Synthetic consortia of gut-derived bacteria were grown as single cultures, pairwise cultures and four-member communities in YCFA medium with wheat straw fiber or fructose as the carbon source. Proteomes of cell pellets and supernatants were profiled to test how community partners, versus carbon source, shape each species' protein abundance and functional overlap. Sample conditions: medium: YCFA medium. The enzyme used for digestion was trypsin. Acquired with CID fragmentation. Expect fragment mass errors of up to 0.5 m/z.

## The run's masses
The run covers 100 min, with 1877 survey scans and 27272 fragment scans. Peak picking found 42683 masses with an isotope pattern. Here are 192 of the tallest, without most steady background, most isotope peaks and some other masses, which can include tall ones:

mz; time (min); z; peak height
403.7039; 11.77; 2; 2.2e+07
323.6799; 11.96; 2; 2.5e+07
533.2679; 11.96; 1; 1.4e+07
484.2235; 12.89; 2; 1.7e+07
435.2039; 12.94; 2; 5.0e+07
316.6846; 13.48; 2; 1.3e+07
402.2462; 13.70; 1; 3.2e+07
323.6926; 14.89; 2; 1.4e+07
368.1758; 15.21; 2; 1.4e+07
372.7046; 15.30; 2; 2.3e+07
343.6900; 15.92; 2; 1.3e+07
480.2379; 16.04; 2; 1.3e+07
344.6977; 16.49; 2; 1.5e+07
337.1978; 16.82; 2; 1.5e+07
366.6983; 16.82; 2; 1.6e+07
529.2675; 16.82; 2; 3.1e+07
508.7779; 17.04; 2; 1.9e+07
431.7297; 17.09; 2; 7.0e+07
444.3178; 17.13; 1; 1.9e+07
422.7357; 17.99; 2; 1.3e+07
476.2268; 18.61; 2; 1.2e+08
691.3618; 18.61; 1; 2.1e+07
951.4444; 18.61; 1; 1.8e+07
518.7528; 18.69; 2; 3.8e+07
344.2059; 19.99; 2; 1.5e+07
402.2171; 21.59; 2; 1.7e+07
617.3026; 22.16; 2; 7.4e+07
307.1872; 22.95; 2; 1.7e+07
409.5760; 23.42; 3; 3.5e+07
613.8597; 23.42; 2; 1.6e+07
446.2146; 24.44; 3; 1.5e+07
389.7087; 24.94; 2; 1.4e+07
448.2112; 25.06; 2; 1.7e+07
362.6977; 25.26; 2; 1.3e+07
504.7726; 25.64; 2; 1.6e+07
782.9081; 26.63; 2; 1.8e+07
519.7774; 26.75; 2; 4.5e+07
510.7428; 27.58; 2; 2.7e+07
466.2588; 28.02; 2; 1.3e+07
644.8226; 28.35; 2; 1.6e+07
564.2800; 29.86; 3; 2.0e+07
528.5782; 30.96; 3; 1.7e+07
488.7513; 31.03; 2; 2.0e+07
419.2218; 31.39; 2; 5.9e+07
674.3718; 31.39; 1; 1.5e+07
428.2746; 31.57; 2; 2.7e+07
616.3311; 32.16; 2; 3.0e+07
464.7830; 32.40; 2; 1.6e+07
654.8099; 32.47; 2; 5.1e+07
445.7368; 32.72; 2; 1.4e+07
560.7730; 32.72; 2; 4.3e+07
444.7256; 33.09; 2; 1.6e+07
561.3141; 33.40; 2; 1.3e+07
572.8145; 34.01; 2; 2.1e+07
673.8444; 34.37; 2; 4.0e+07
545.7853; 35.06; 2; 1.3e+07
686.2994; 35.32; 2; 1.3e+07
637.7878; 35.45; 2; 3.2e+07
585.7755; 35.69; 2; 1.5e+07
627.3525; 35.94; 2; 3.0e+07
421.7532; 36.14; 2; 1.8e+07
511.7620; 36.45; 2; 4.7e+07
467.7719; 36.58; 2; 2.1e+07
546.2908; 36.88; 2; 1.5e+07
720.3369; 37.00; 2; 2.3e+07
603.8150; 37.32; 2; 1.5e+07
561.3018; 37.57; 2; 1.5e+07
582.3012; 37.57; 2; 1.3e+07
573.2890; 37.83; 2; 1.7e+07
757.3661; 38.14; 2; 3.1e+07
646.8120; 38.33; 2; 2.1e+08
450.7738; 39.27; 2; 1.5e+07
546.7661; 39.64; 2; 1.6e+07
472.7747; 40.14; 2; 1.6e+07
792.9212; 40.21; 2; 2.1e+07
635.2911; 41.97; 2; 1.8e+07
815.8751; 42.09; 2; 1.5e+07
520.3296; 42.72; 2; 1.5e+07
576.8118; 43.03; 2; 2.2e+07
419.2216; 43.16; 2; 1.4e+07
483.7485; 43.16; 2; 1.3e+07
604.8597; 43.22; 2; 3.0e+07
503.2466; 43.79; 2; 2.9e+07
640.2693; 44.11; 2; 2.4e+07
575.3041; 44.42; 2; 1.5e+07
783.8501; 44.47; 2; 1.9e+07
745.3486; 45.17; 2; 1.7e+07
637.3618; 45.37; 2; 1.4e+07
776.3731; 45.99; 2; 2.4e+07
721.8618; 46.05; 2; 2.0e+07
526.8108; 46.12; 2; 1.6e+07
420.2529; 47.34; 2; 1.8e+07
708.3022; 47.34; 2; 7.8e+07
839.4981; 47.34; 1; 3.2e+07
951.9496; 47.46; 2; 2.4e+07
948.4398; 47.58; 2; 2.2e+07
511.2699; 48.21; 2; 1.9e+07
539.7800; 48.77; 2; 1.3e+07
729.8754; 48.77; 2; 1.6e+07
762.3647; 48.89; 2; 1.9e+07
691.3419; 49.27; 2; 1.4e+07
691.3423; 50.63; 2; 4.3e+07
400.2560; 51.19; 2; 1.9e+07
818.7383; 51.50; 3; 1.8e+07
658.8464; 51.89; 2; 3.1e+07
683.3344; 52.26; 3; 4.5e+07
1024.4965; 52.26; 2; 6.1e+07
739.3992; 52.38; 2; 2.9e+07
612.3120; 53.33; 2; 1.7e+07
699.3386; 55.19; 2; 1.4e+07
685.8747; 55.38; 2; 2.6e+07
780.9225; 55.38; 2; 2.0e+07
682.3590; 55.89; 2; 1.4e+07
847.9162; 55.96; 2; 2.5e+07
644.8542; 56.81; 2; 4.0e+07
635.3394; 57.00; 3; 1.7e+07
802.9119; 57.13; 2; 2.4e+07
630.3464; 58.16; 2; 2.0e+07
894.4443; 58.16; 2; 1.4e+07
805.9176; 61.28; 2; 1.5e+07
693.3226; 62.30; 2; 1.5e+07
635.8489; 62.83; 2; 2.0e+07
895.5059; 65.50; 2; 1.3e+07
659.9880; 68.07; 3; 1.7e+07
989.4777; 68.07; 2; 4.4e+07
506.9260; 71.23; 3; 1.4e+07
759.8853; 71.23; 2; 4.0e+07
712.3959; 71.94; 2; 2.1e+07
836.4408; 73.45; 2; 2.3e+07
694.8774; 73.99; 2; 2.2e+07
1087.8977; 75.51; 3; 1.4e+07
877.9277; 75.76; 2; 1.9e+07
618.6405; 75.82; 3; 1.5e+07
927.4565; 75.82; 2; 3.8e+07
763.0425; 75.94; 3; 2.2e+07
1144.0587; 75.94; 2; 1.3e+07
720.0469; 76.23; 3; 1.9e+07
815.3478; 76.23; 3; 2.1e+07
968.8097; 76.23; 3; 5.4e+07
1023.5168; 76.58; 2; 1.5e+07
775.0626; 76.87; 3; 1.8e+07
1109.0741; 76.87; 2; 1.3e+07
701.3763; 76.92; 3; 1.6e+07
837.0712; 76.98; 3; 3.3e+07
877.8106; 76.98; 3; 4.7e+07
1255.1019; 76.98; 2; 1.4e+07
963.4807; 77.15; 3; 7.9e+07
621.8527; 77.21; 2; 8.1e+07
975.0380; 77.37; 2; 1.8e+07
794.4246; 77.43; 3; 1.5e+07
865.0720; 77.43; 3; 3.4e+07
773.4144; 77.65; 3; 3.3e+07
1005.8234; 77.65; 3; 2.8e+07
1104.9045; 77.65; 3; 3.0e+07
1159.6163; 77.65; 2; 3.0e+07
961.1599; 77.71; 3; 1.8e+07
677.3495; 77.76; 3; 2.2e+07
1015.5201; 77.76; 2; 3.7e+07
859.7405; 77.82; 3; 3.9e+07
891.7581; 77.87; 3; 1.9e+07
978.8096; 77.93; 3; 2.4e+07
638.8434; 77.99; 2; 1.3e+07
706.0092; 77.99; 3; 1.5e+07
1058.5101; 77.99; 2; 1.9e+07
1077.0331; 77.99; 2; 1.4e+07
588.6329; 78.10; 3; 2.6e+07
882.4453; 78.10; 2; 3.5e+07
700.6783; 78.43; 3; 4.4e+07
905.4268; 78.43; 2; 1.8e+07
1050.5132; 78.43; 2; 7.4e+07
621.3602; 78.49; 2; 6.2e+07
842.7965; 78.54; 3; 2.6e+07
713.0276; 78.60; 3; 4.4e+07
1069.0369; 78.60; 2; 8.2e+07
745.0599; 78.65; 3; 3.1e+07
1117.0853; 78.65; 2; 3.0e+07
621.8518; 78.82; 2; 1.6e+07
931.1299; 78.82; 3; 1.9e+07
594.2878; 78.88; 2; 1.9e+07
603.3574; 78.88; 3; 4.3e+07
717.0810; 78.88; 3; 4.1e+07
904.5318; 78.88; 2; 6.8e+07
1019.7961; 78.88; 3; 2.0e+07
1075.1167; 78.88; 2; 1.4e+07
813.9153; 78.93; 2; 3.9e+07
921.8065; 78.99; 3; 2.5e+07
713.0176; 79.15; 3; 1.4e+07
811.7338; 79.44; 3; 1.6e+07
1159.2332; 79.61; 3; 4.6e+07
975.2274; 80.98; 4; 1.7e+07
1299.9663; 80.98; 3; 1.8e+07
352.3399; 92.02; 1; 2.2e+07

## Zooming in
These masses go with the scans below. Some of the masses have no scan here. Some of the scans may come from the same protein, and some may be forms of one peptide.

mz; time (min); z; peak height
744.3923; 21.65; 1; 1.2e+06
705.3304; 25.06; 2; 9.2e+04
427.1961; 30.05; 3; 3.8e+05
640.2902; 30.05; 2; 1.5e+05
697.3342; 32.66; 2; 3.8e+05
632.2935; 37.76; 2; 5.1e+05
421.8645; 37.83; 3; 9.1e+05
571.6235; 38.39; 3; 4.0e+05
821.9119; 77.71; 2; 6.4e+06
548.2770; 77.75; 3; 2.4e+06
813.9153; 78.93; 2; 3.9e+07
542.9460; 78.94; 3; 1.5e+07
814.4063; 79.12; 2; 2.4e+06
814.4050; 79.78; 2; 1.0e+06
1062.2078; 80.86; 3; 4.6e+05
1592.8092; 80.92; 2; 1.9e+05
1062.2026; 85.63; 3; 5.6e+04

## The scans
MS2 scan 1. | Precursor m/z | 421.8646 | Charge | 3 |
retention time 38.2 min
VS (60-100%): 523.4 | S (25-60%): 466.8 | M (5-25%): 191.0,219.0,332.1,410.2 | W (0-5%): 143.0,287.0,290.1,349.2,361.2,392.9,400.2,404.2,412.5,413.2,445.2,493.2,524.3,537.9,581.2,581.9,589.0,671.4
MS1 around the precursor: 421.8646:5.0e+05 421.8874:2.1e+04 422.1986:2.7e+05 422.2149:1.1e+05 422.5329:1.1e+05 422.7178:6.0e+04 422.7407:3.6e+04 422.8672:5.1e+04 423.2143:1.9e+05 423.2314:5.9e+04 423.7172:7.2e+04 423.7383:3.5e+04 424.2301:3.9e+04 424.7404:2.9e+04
Candidates, best first: {"SMILGYGHDDR": "secure, 99%"}
From: M18 family aminopeptidase (SAMN02745229_02352, A0A1M5ZKM1, Butyrivibrio fibrisolvens)
Interpreted peaks:
- a2, 191.0
- b2, 219.0
- b3, 332.1
- y9(3+), 349.2
- y7(2+), 410.2
- b4, 445.2
- y8(2+), 466.8
- y9(2+), 523.4
- y10(2+), 589.0

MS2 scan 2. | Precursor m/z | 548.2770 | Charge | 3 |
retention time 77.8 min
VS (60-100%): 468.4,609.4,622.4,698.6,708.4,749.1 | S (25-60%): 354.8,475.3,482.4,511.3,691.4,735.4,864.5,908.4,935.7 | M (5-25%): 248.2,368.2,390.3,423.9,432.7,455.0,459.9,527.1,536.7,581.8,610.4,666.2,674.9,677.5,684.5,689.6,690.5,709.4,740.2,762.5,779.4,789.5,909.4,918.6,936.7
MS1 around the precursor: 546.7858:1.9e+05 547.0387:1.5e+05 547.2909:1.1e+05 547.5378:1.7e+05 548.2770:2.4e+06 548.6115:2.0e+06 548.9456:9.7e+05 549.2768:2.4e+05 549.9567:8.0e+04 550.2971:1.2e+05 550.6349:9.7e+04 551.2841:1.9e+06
Candidates, best first: {"FFENAVAELM(ox)NLTK": "secure, 99%"}
From: M18 family aminopeptidase (SAMN02745229_02352, A0A1M5ZKM1, Butyrivibrio fibrisolvens)
Interpreted peaks:
- y2, 248.2
- b7(2+), 390.3
- y7-H2O(2+), 423.9
- y7(2+), 432.7
- b8(2+), 455.0
- y8(2+), 468.4
- y4, 475.3
- b9(2+), 511.3
- b5, 609.4
- y5, 622.4
- y12(2+), 674.9
- b12-H2O(2+), 689.6
- b6-NH3, 691.4
- b12(2+), 698.6
- b6, 708.4
- b6 M+1, 709.4
- y6, 735.4
- b13(2+), 749.1
- b7, 779.4
- y7, 864.5
- b8, 908.4
- b8 M+1, 909.4
- y8, 935.7
- y8 M+1, 936.7

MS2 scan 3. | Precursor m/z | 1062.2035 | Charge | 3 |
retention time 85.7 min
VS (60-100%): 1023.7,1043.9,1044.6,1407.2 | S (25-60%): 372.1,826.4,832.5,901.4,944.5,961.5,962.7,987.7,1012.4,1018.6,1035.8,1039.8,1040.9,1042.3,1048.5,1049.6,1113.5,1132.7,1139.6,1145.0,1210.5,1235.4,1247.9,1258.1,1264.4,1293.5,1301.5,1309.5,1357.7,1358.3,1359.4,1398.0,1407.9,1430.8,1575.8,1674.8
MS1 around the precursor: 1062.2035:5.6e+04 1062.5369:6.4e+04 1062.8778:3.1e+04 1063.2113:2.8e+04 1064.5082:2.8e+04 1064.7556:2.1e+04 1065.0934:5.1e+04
Candidates, best first: {"GVMAILYDLYGIEEEDFISAELEIVPAGK": "uncertain, 60%", "other": "uncertain, 40%"}
From: M18 family aminopeptidase (SAMN02745229_02352, A0A1M5ZKM1, Butyrivibrio fibrisolvens), if the peptide is right
Interpreted peaks:
- y4, 372.1
- y8, 826.4
- y19(2+), 1023.7
- y11, 1113.5
- b10, 1139.6
- b23(2+), 1301.5
- b12, 1309.5
- b24(2+) or y24(2+), 1357.7
- b25(2+), 1407.2

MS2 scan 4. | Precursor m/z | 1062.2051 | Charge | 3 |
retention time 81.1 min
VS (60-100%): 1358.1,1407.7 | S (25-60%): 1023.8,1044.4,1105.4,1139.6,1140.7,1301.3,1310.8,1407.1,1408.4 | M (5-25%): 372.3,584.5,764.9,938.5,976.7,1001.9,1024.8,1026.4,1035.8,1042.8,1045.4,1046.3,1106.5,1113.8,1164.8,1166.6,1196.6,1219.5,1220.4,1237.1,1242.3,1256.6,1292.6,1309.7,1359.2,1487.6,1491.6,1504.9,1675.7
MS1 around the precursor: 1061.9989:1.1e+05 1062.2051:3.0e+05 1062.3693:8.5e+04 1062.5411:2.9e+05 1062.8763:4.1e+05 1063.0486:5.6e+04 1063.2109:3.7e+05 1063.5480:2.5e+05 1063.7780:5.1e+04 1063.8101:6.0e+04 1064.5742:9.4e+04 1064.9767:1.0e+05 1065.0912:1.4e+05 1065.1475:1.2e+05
Candidates, best first: {"GVMAILYDLYGIEEEDFISAELEIVPAGK": "probable, 90%"}
From: M18 family aminopeptidase (SAMN02745229_02352, A0A1M5ZKM1, Butyrivibrio fibrisolvens)
Interpreted peaks:
- y4, 372.3
- y6, 584.5
- y17(2+) or y9-NH3, 938.5
- b9, 976.7
- y19(2+), 1023.8
- y20(2+), 1105.4
- y11, 1113.8
- b10, 1139.6
- b10 M+1, 1140.7
- b11, 1196.6
- y22(2+), 1219.5
- b22(2+), 1237.1
- b12, 1309.7
- b24(2+), 1358.1
- b25(2+), 1407.1
- b27(2+), 1491.6

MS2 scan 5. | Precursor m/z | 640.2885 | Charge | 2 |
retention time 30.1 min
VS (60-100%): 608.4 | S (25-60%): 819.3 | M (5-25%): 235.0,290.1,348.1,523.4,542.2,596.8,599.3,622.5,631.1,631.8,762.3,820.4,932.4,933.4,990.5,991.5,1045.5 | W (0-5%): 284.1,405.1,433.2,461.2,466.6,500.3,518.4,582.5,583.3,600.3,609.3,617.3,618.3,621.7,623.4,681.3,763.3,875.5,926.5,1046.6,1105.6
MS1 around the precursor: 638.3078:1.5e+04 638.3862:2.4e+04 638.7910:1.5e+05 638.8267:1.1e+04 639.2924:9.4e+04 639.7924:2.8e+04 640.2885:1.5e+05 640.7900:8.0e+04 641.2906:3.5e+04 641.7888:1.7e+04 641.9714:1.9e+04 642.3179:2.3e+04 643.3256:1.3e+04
Compared with scan 1, this peptide measures about 15.99 Da heavier. Recurring here: that scan's y9(2+). Moved by the same mass, divided by the ion's charge: scan 1's b2 to 235.0, b3 to 348.1, b4 to 461.2, y10(2+) to 596.8.
Candidates, best first: {"SM(ox)ILGYGHDDR": "secure, 99%"}
From: M18 family aminopeptidase (SAMN02745229_02352, A0A1M5ZKM1, Butyrivibrio fibrisolvens)
Interpreted peaks:
- b2, 235.0
- y2, 290.1
- b3, 348.1
- y3, 405.1
- a4, 433.2
- b4, 461.2
- b5-H2O, 500.3
- b5, 518.4
- y9(2+), 523.4
- y4, 542.2
- y10(2+), 596.8
- y5, 599.3
- y5 M+1, 600.3
- p-H2O(2+), 631.1
- b6, 681.3
- y6, 762.3
- y6 M+1, 763.3
- y7, 819.3
- y7 M+1, 820.4
- b8, 875.5
- y8, 932.4
- y8 M+1, 933.4
- b9, 990.5
- b9 M+1, 991.5
- y9, 1045.5
- y9 M+1, 1046.6
- b10, 1105.6

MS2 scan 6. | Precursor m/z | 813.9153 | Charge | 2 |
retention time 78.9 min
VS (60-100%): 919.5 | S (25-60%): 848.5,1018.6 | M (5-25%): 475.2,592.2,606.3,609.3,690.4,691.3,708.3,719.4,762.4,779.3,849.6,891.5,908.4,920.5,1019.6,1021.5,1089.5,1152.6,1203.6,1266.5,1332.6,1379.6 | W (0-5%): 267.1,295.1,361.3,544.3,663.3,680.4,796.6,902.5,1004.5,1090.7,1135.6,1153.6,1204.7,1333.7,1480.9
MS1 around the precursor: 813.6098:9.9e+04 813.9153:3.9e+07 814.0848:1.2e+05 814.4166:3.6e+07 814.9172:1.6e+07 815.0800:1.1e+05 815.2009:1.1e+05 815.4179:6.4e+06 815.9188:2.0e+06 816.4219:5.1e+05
Against scan 2, this peptide measures about 15.99 Da lighter. Shared peaks include scan 2's b5, b6, b7, b8 and y4. Moved by the same mass: that scan's y5 to 606.3, y6 to 719.4, y7 to 848.5, y8 to 919.5.
Candidates, best first: {"FFENAVAELMNLTK": "secure, 99%"}
From: M18 family aminopeptidase (SAMN02745229_02352, A0A1M5ZKM1, Butyrivibrio fibrisolvens)
Interpreted peaks:
- a2, 267.1
- b2, 295.1
- y3, 361.3
- y4, 475.2
- b5-NH3, 592.2
- y5, 606.3
- b5, 609.3
- a6, 680.4
- b6-H2O, 690.4
- b6-NH3, 691.3
- b6, 708.3
- y6, 719.4
- b7-NH3, 762.4
- b7, 779.3
- y7, 848.5
- y7 M+1, 849.6
- y8-NH3, 902.5
- b8, 908.4
- y8, 919.5
- y8 M+1, 920.5
- b9-NH3, 1004.5
- y9, 1018.6
- y9 M+1, 1019.6
- b9, 1021.5
- y10, 1089.5
- y10 M+1, 1090.7
- b10-NH3, 1135.6
- b10, 1152.6
- b10 M+1, 1153.6
- y11, 1203.6
- y11 M+1, 1204.7
- b11, 1266.5
- y12, 1332.6
- y12 M+1, 1333.7
- b12, 1379.6
- b13, 1480.9

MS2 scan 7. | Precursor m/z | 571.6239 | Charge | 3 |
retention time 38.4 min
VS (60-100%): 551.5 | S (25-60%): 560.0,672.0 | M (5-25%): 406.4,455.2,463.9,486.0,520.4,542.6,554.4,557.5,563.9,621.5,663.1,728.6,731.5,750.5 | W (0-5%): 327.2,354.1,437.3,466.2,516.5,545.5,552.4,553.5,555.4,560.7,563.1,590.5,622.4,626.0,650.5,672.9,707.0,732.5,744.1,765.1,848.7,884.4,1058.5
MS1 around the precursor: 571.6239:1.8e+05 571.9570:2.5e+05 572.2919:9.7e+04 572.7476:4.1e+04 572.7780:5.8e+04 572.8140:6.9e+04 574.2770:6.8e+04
Candidates, best first: {"QEITDSIDASHAVK(carb)R": "favoured, 80%", "other": "outside chance, 20%"}
From: M18 family aminopeptidase (SAMN02745229_02352, A0A1M5ZKM1, Butyrivibrio fibrisolvens), if the peptide is right
Interpreted peaks:
- y5(2+), 327.2
- b3-NH3, 354.1
- y7(2+), 406.4
- y8(2+), 463.9
- y13(3+), 486.0
- y4, 516.5
- y9(2+), 520.4
- y10(2+), 563.9
- y11(2+), 621.5
- y12(2+), 672.0
- y13(2+), 728.6
- b8-H2O, 884.4

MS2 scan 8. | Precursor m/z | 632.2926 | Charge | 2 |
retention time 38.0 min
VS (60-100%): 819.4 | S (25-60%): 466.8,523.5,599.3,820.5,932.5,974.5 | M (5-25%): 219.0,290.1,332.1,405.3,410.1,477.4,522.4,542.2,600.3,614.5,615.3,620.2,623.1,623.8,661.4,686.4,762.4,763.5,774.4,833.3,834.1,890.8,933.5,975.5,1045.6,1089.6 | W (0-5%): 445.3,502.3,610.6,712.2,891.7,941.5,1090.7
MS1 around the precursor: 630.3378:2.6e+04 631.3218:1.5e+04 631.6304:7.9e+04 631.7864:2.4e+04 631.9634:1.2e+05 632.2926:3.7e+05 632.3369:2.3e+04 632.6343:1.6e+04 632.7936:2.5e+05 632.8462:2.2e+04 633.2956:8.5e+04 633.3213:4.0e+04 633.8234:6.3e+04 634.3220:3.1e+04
The same neutral mass as scan 1, at another charge and at about the same time. Recurring here: that scan's b2, b3, b4, y7(2+), y8(2+) and y9(2+).
Candidates, best first: {"SMILGYGHDDR": "secure, 99%"}
From: M18 family aminopeptidase (SAMN02745229_02352, A0A1M5ZKM1, Butyrivibrio fibrisolvens)
Interpreted peaks:
- b2, 219.0
- y2, 290.1
- b3, 332.1
- y3, 405.3
- y7(2+), 410.1
- b4, 445.3
- y8(2+), 466.8
- b5, 502.3
- y9(2+), 523.5
- y4, 542.2
- y5, 599.3
- y5 M+1, 600.3
- p-H2O(2+), 623.1
- y6, 762.4
- y6 M+1, 763.5
- y7, 819.4
- y7 M+1, 820.5
- y8, 932.5
- y8 M+1, 933.5
- b9, 974.5
- b9 M+1, 975.5
- y9, 1045.6
- b10, 1089.6
- b10 M+1, 1090.7

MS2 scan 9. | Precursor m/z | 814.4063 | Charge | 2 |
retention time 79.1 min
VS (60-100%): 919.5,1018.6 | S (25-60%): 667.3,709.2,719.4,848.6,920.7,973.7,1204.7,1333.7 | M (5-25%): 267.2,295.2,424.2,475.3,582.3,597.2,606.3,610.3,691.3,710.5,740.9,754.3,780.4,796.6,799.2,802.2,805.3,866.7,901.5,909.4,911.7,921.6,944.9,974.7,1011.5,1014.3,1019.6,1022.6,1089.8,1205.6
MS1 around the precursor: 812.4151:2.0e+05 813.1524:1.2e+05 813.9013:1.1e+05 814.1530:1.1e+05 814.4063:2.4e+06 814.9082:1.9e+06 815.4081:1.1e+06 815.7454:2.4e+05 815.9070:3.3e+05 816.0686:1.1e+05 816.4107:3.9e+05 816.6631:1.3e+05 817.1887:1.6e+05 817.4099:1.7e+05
Compared with scan 6, this peptide measures about 0.98 Da heavier. Recurring here: that scan's b2, y4, y5, y6, y7, y8, y9 and y10.
Candidates, best first: {"FFEN(deam)AVAELMNLTK": "secure, 99%"}
From: M18 family aminopeptidase (SAMN02745229_02352, A0A1M5ZKM1, Butyrivibrio fibrisolvens)
Interpreted peaks:
- a2, 267.2
- b2, 295.2
- b3, 424.2
- y4, 475.3
- a5, 582.3
- y5, 606.3
- b5, 610.3
- y12(2+), 667.3
- b6-H2O, 691.3
- b6, 709.2
- y6, 719.4
- y13(2+), 740.9
- b7, 780.4
- p-H2O(2+), 805.3
- y7, 848.6
- y8-H2O, 901.5
- b8, 909.4
- y8, 919.5
- y9, 1018.6
- y9 M+1, 1019.6
- b9, 1022.6
- y10, 1089.8
- y11, 1204.7
- y11 M+1, 1205.6
- y12, 1333.7

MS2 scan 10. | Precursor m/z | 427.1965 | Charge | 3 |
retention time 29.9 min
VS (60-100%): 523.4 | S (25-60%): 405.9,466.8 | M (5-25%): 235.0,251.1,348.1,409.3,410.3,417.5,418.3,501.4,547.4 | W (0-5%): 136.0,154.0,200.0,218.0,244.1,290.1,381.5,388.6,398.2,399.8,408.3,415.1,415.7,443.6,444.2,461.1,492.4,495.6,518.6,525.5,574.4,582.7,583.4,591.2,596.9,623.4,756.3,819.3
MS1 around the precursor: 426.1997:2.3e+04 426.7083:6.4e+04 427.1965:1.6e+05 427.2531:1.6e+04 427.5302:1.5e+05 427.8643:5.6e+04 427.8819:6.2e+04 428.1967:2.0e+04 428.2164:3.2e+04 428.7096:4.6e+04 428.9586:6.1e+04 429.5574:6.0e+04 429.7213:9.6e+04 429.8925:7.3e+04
Same neutral mass as scan 5, in a different charge state and at about the same time. Recurring here: that scan's b2, b3, y2, y7, y9(2+) and y10(2+).
Candidates, best first: {"SM(ox)ILGYGHDDR": "secure, 99%"}
From: M18 family aminopeptidase (SAMN02745229_02352, A0A1M5ZKM1, Butyrivibrio fibrisolvens)
Interpreted peaks:
- imm Y, 136.0
- b2, 235.0
- y2, 290.1
- b3, 348.1
- y7(2+), 410.3
- y8(2+), 466.8
- y9(2+), 523.4
- y10(2+), 596.9
- y7, 819.3

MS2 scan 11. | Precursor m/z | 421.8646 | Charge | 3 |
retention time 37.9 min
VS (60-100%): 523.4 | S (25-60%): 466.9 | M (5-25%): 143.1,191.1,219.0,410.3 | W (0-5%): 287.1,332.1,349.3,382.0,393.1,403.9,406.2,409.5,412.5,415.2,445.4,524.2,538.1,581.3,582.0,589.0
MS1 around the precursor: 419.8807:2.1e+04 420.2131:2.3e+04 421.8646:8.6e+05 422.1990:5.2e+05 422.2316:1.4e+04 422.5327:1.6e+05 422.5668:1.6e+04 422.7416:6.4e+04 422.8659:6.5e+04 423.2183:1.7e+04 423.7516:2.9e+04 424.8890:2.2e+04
The same precursor as scan 1 and at about the same time. Shared peaks include that scan's b2, b3, b4, y7(2+), y8(2+), y9(2+) and y9(3+).
Candidates, best first: {"SMILGYGHDDR": "secure, 99%"}
From: M18 family aminopeptidase (SAMN02745229_02352, A0A1M5ZKM1, Butyrivibrio fibrisolvens)
Interpreted peaks:
- a2, 191.1
- b2, 219.0
- b3, 332.1
- y9(3+), 349.3
- y7(2+), 410.3
- b4, 445.4
- y8(2+), 466.9
- y9(2+), 523.4

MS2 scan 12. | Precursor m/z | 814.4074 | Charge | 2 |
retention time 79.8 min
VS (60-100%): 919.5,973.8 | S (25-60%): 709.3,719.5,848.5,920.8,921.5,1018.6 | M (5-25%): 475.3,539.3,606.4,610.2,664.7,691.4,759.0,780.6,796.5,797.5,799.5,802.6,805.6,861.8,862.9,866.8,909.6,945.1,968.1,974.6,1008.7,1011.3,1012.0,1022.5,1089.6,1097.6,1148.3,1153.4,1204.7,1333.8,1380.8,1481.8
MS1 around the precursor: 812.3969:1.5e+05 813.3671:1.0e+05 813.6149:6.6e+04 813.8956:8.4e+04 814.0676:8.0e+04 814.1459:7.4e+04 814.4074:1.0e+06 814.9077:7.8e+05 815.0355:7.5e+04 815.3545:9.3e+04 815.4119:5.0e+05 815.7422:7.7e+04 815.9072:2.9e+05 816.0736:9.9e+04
The same precursor as scan 9. The peaks in common include that scan's y5, y6, y7, y8, y9, y10, y11 and y12.
Candidates, best first: {"FFEN(deam)AVAELMNLTK": "secure, 99%"}
From: M18 family aminopeptidase (SAMN02745229_02352, A0A1M5ZKM1, Butyrivibrio fibrisolvens)
Interpreted peaks:
- y4, 475.3
- b4, 539.3
- y5, 606.4
- b5, 610.2
- b6-H2O, 691.4
- b6, 709.3
- y6, 719.5
- p-H2O(2+), 805.6
- y7, 848.5
- b8, 909.6
- y8, 919.5
- y9, 1018.6
- b9, 1022.5
- y10, 1089.6
- b10, 1153.4
- y11, 1204.7
- y12, 1333.8
- b12, 1380.8
- b13, 1481.8

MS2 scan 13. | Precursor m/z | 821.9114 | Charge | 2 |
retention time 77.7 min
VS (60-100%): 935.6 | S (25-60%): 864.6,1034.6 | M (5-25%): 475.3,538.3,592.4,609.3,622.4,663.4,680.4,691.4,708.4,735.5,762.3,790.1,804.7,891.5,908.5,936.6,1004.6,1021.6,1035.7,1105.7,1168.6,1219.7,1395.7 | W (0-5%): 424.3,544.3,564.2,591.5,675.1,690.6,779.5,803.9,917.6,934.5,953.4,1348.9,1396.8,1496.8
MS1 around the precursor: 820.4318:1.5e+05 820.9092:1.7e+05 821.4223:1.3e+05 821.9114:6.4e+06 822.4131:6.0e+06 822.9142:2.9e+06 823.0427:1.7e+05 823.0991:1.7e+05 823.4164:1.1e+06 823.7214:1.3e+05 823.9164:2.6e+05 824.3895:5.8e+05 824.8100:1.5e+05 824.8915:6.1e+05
Same neutral mass as scan 2, in a different charge state and at about the same time. Shared peaks include that scan's b7, b8, y4, y5, y6, y7, y8 and y12(2+).
Candidates, best first: {"FFENAVAELM(ox)NLTK": "secure, 99%"}
From: M18 family aminopeptidase (SAMN02745229_02352, A0A1M5ZKM1, Butyrivibrio fibrisolvens)
Interpreted peaks:
- b3, 424.3
- y4, 475.3
- b4, 538.3
- b5-NH3, 592.4
- b5, 609.3
- y5, 622.4
- y12(2+), 675.1
- a6, 680.4
- b6-NH3, 691.4
- b6, 708.4
- y6, 735.5
- b7-NH3, 762.3
- b7, 779.5
- y7, 864.6
- b8-NH3, 891.5
- b8, 908.5
- y8-H2O, 917.6
- y8, 935.6
- y8 M+1, 936.6
- b9-NH3, 1004.6
- b9, 1021.6
- y9, 1034.6
- y9 M+1, 1035.7
- y10, 1105.7
- b10, 1168.6
- y11, 1219.7
- b12, 1395.7
- b12 M+1, 1396.8
- b13, 1496.8

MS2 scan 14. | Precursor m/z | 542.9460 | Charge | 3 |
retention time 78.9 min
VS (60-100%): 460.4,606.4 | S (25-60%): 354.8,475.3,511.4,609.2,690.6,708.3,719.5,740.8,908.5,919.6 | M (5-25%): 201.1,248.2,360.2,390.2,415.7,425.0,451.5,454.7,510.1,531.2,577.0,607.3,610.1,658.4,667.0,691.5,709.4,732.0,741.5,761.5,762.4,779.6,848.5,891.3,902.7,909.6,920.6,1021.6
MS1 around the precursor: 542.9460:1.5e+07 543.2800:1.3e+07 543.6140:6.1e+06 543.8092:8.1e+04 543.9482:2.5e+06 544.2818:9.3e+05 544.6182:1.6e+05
Same neutral mass as scan 6, in a different charge state and at about the same time. Recurring here: that scan's b6, b8, b9, y4, y5, y6, y7 and y8.
Candidates, best first: {"FFENAVAELMNLTK": "secure, 99%"}
From: M18 family aminopeptidase (SAMN02745229_02352, A0A1M5ZKM1, Butyrivibrio fibrisolvens)
Interpreted peaks:
- y2, 248.2
- b6(2+), 354.8
- y6(2+), 360.2
- b7(2+), 390.2
- y7-H2O(2+), 415.7
- y7(2+), 425.0
- y8-H2O(2+), 451.5
- b8(2+), 454.7
- y8(2+), 460.4
- y4, 475.3
- y9(2+), 510.1
- b9(2+), 511.4
- b10(2+), 577.0
- y5, 606.4
- y5 M+1, 607.3
- b5, 609.2
- b5 M+1, 610.1
- y12(2+), 667.0
- b12(2+), 690.6
- b6, 708.3
- b6 M+1, 709.4
- y6, 719.5
- b13(2+) or y13(2+), 740.8
- b7-H2O, 761.5
- b7-NH3, 762.4
- y7, 848.5
- b8, 908.5
- b8 M+1, 909.6
- y8, 919.6
- y8 M+1, 920.6
- b9, 1021.6

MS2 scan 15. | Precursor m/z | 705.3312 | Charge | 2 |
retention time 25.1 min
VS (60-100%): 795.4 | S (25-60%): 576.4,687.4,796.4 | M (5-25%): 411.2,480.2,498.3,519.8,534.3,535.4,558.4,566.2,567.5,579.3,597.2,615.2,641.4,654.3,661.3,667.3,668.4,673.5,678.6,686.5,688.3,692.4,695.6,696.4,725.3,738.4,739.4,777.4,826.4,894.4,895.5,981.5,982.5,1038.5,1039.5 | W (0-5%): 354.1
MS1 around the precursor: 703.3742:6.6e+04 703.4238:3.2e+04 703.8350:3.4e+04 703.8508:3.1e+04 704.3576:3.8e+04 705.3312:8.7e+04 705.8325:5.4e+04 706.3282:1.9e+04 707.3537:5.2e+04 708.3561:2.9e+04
Candidates, best first: {"EEIGSVGATGM(ox)QSK": "secure, 99%"}
From: M18 family aminopeptidase (SAMN02745229_02352, A0A1M5ZKM1, Butyrivibrio fibrisolvens)
Interpreted peaks:
- b3-H2O, 354.1
- b4-H2O, 411.2
- b5-H2O, 498.3
- y11(2+), 519.8
- y5, 566.2
- y12(2+), 576.4
- b6-H2O, 597.2
- b6, 615.2
- b7-H2O, 654.3
- y6, 667.3
- y6 M+1, 668.4
- p-H2O(2+), 696.4
- b8-H2O, 725.3
- y7, 738.4
- y7 M+1, 739.4
- y8-H2O, 777.4
- y8, 795.4
- y8 M+1, 796.4
- b9-H2O, 826.4
- y9, 894.4
- y9 M+1, 895.5
- y10, 981.5
- y10 M+1, 982.5
- y11, 1038.5
- y11 M+1, 1039.5

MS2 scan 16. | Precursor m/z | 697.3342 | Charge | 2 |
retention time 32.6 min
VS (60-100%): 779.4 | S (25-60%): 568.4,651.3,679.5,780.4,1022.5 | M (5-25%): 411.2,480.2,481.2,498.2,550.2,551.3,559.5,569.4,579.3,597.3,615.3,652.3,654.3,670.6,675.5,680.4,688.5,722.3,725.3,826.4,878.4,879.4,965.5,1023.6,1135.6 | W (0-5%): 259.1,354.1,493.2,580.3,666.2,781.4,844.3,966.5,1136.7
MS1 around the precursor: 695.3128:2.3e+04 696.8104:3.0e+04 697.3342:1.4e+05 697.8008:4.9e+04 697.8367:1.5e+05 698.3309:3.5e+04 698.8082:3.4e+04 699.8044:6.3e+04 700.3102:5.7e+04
Compared with scan 15, this peptide measures about 15.99 Da lighter. Recurring here: that scan's b6. Shifted by that mass: that scan's y5 to 550.2, y6 to 651.3, y7 to 722.3, y8 to 779.4, y9 to 878.4.
Candidates, best first: {"EEIGSVGATGMQSK": "secure, 99%"}
From: M18 family aminopeptidase (SAMN02745229_02352, A0A1M5ZKM1, Butyrivibrio fibrisolvens)
Interpreted peaks:
- b2, 259.1
- b3-H2O, 354.1
- b4-H2O, 411.2
- y4, 493.2
- b5-H2O, 498.2
- y5, 550.2
- y5 M+1, 551.3
- y12-H2O(2+), 559.5
- y12(2+), 568.4
- b6-H2O, 597.3
- b6, 615.3
- y6, 651.3
- y6 M+1, 652.3
- b7-H2O, 654.3
- p-H2O(2+), 688.5
- y7, 722.3
- b8-H2O, 725.3
- y8, 779.4
- y8 M+1, 780.4
- b9-H2O, 826.4
- b9, 844.3
- y9, 878.4
- y9 M+1, 879.4
- y10, 965.5
- y10 M+1, 966.5
- y11, 1022.5
- y11 M+1, 1023.6
- y12, 1135.6
- y12 M+1, 1136.7

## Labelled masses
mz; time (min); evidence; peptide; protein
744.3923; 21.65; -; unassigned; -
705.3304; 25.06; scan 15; EEIGSVGATGM(ox)QSK; M18 family aminopeptidase (A0A1M5ZKM1)
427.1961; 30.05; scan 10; SM(ox)ILGYGHDDR; M18 family aminopeptidase (A0A1M5ZKM1)
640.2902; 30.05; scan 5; SM(ox)ILGYGHDDR; M18 family aminopeptidase (A0A1M5ZKM1)
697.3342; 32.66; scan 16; EEIGSVGATGMQSK; M18 family aminopeptidase (A0A1M5ZKM1)
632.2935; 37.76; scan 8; SMILGYGHDDR; M18 family aminopeptidase (A0A1M5ZKM1)
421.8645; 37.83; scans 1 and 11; SMILGYGHDDR; M18 family aminopeptidase (A0A1M5ZKM1)
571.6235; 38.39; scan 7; QEITDSIDASHAVK(carb)R (uncertain); M18 family aminopeptidase (A0A1M5ZKM1), if the peptide is right
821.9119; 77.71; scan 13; FFENAVAELM(ox)NLTK; M18 family aminopeptidase (A0A1M5ZKM1)
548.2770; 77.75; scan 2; FFENAVAELM(ox)NLTK; M18 family aminopeptidase (A0A1M5ZKM1)
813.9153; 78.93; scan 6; FFENAVAELMNLTK; M18 family aminopeptidase (A0A1M5ZKM1)
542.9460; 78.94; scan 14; FFENAVAELMNLTK; M18 family aminopeptidase (A0A1M5ZKM1)
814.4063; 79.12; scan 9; FFEN(deam)AVAELMNLTK; M18 family aminopeptidase (A0A1M5ZKM1)
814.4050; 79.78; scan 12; FFEN(deam)AVAELMNLTK; M18 family aminopeptidase (A0A1M5ZKM1)
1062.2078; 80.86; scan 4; GVMAILYDLYGIEEEDFISAELEIVPAGK; M18 family aminopeptidase (A0A1M5ZKM1)
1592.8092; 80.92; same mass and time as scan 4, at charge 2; GVMAILYDLYGIEEEDFISAELEIVPAGK; M18 family aminopeptidase (A0A1M5ZKM1)
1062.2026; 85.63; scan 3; GVMAILYDLYGIEEEDFISAELEIVPAGK (uncertain); M18 family aminopeptidase (A0A1M5ZKM1), if the peptide is right

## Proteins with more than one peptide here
- Scans 1, 2, 4, 5, 6, 8, 9, 10, 11, 12, 13, 14, 15 and 16: 4 peptides of M18 family aminopeptidase (SAMN02745229_02352, A0A1M5ZKM1, Butyrivibrio fibrisolvens). These scans cover residues 246-274, 283-293 and 321-348 of its 497 residues. Scans 3 and 7 may belong here too.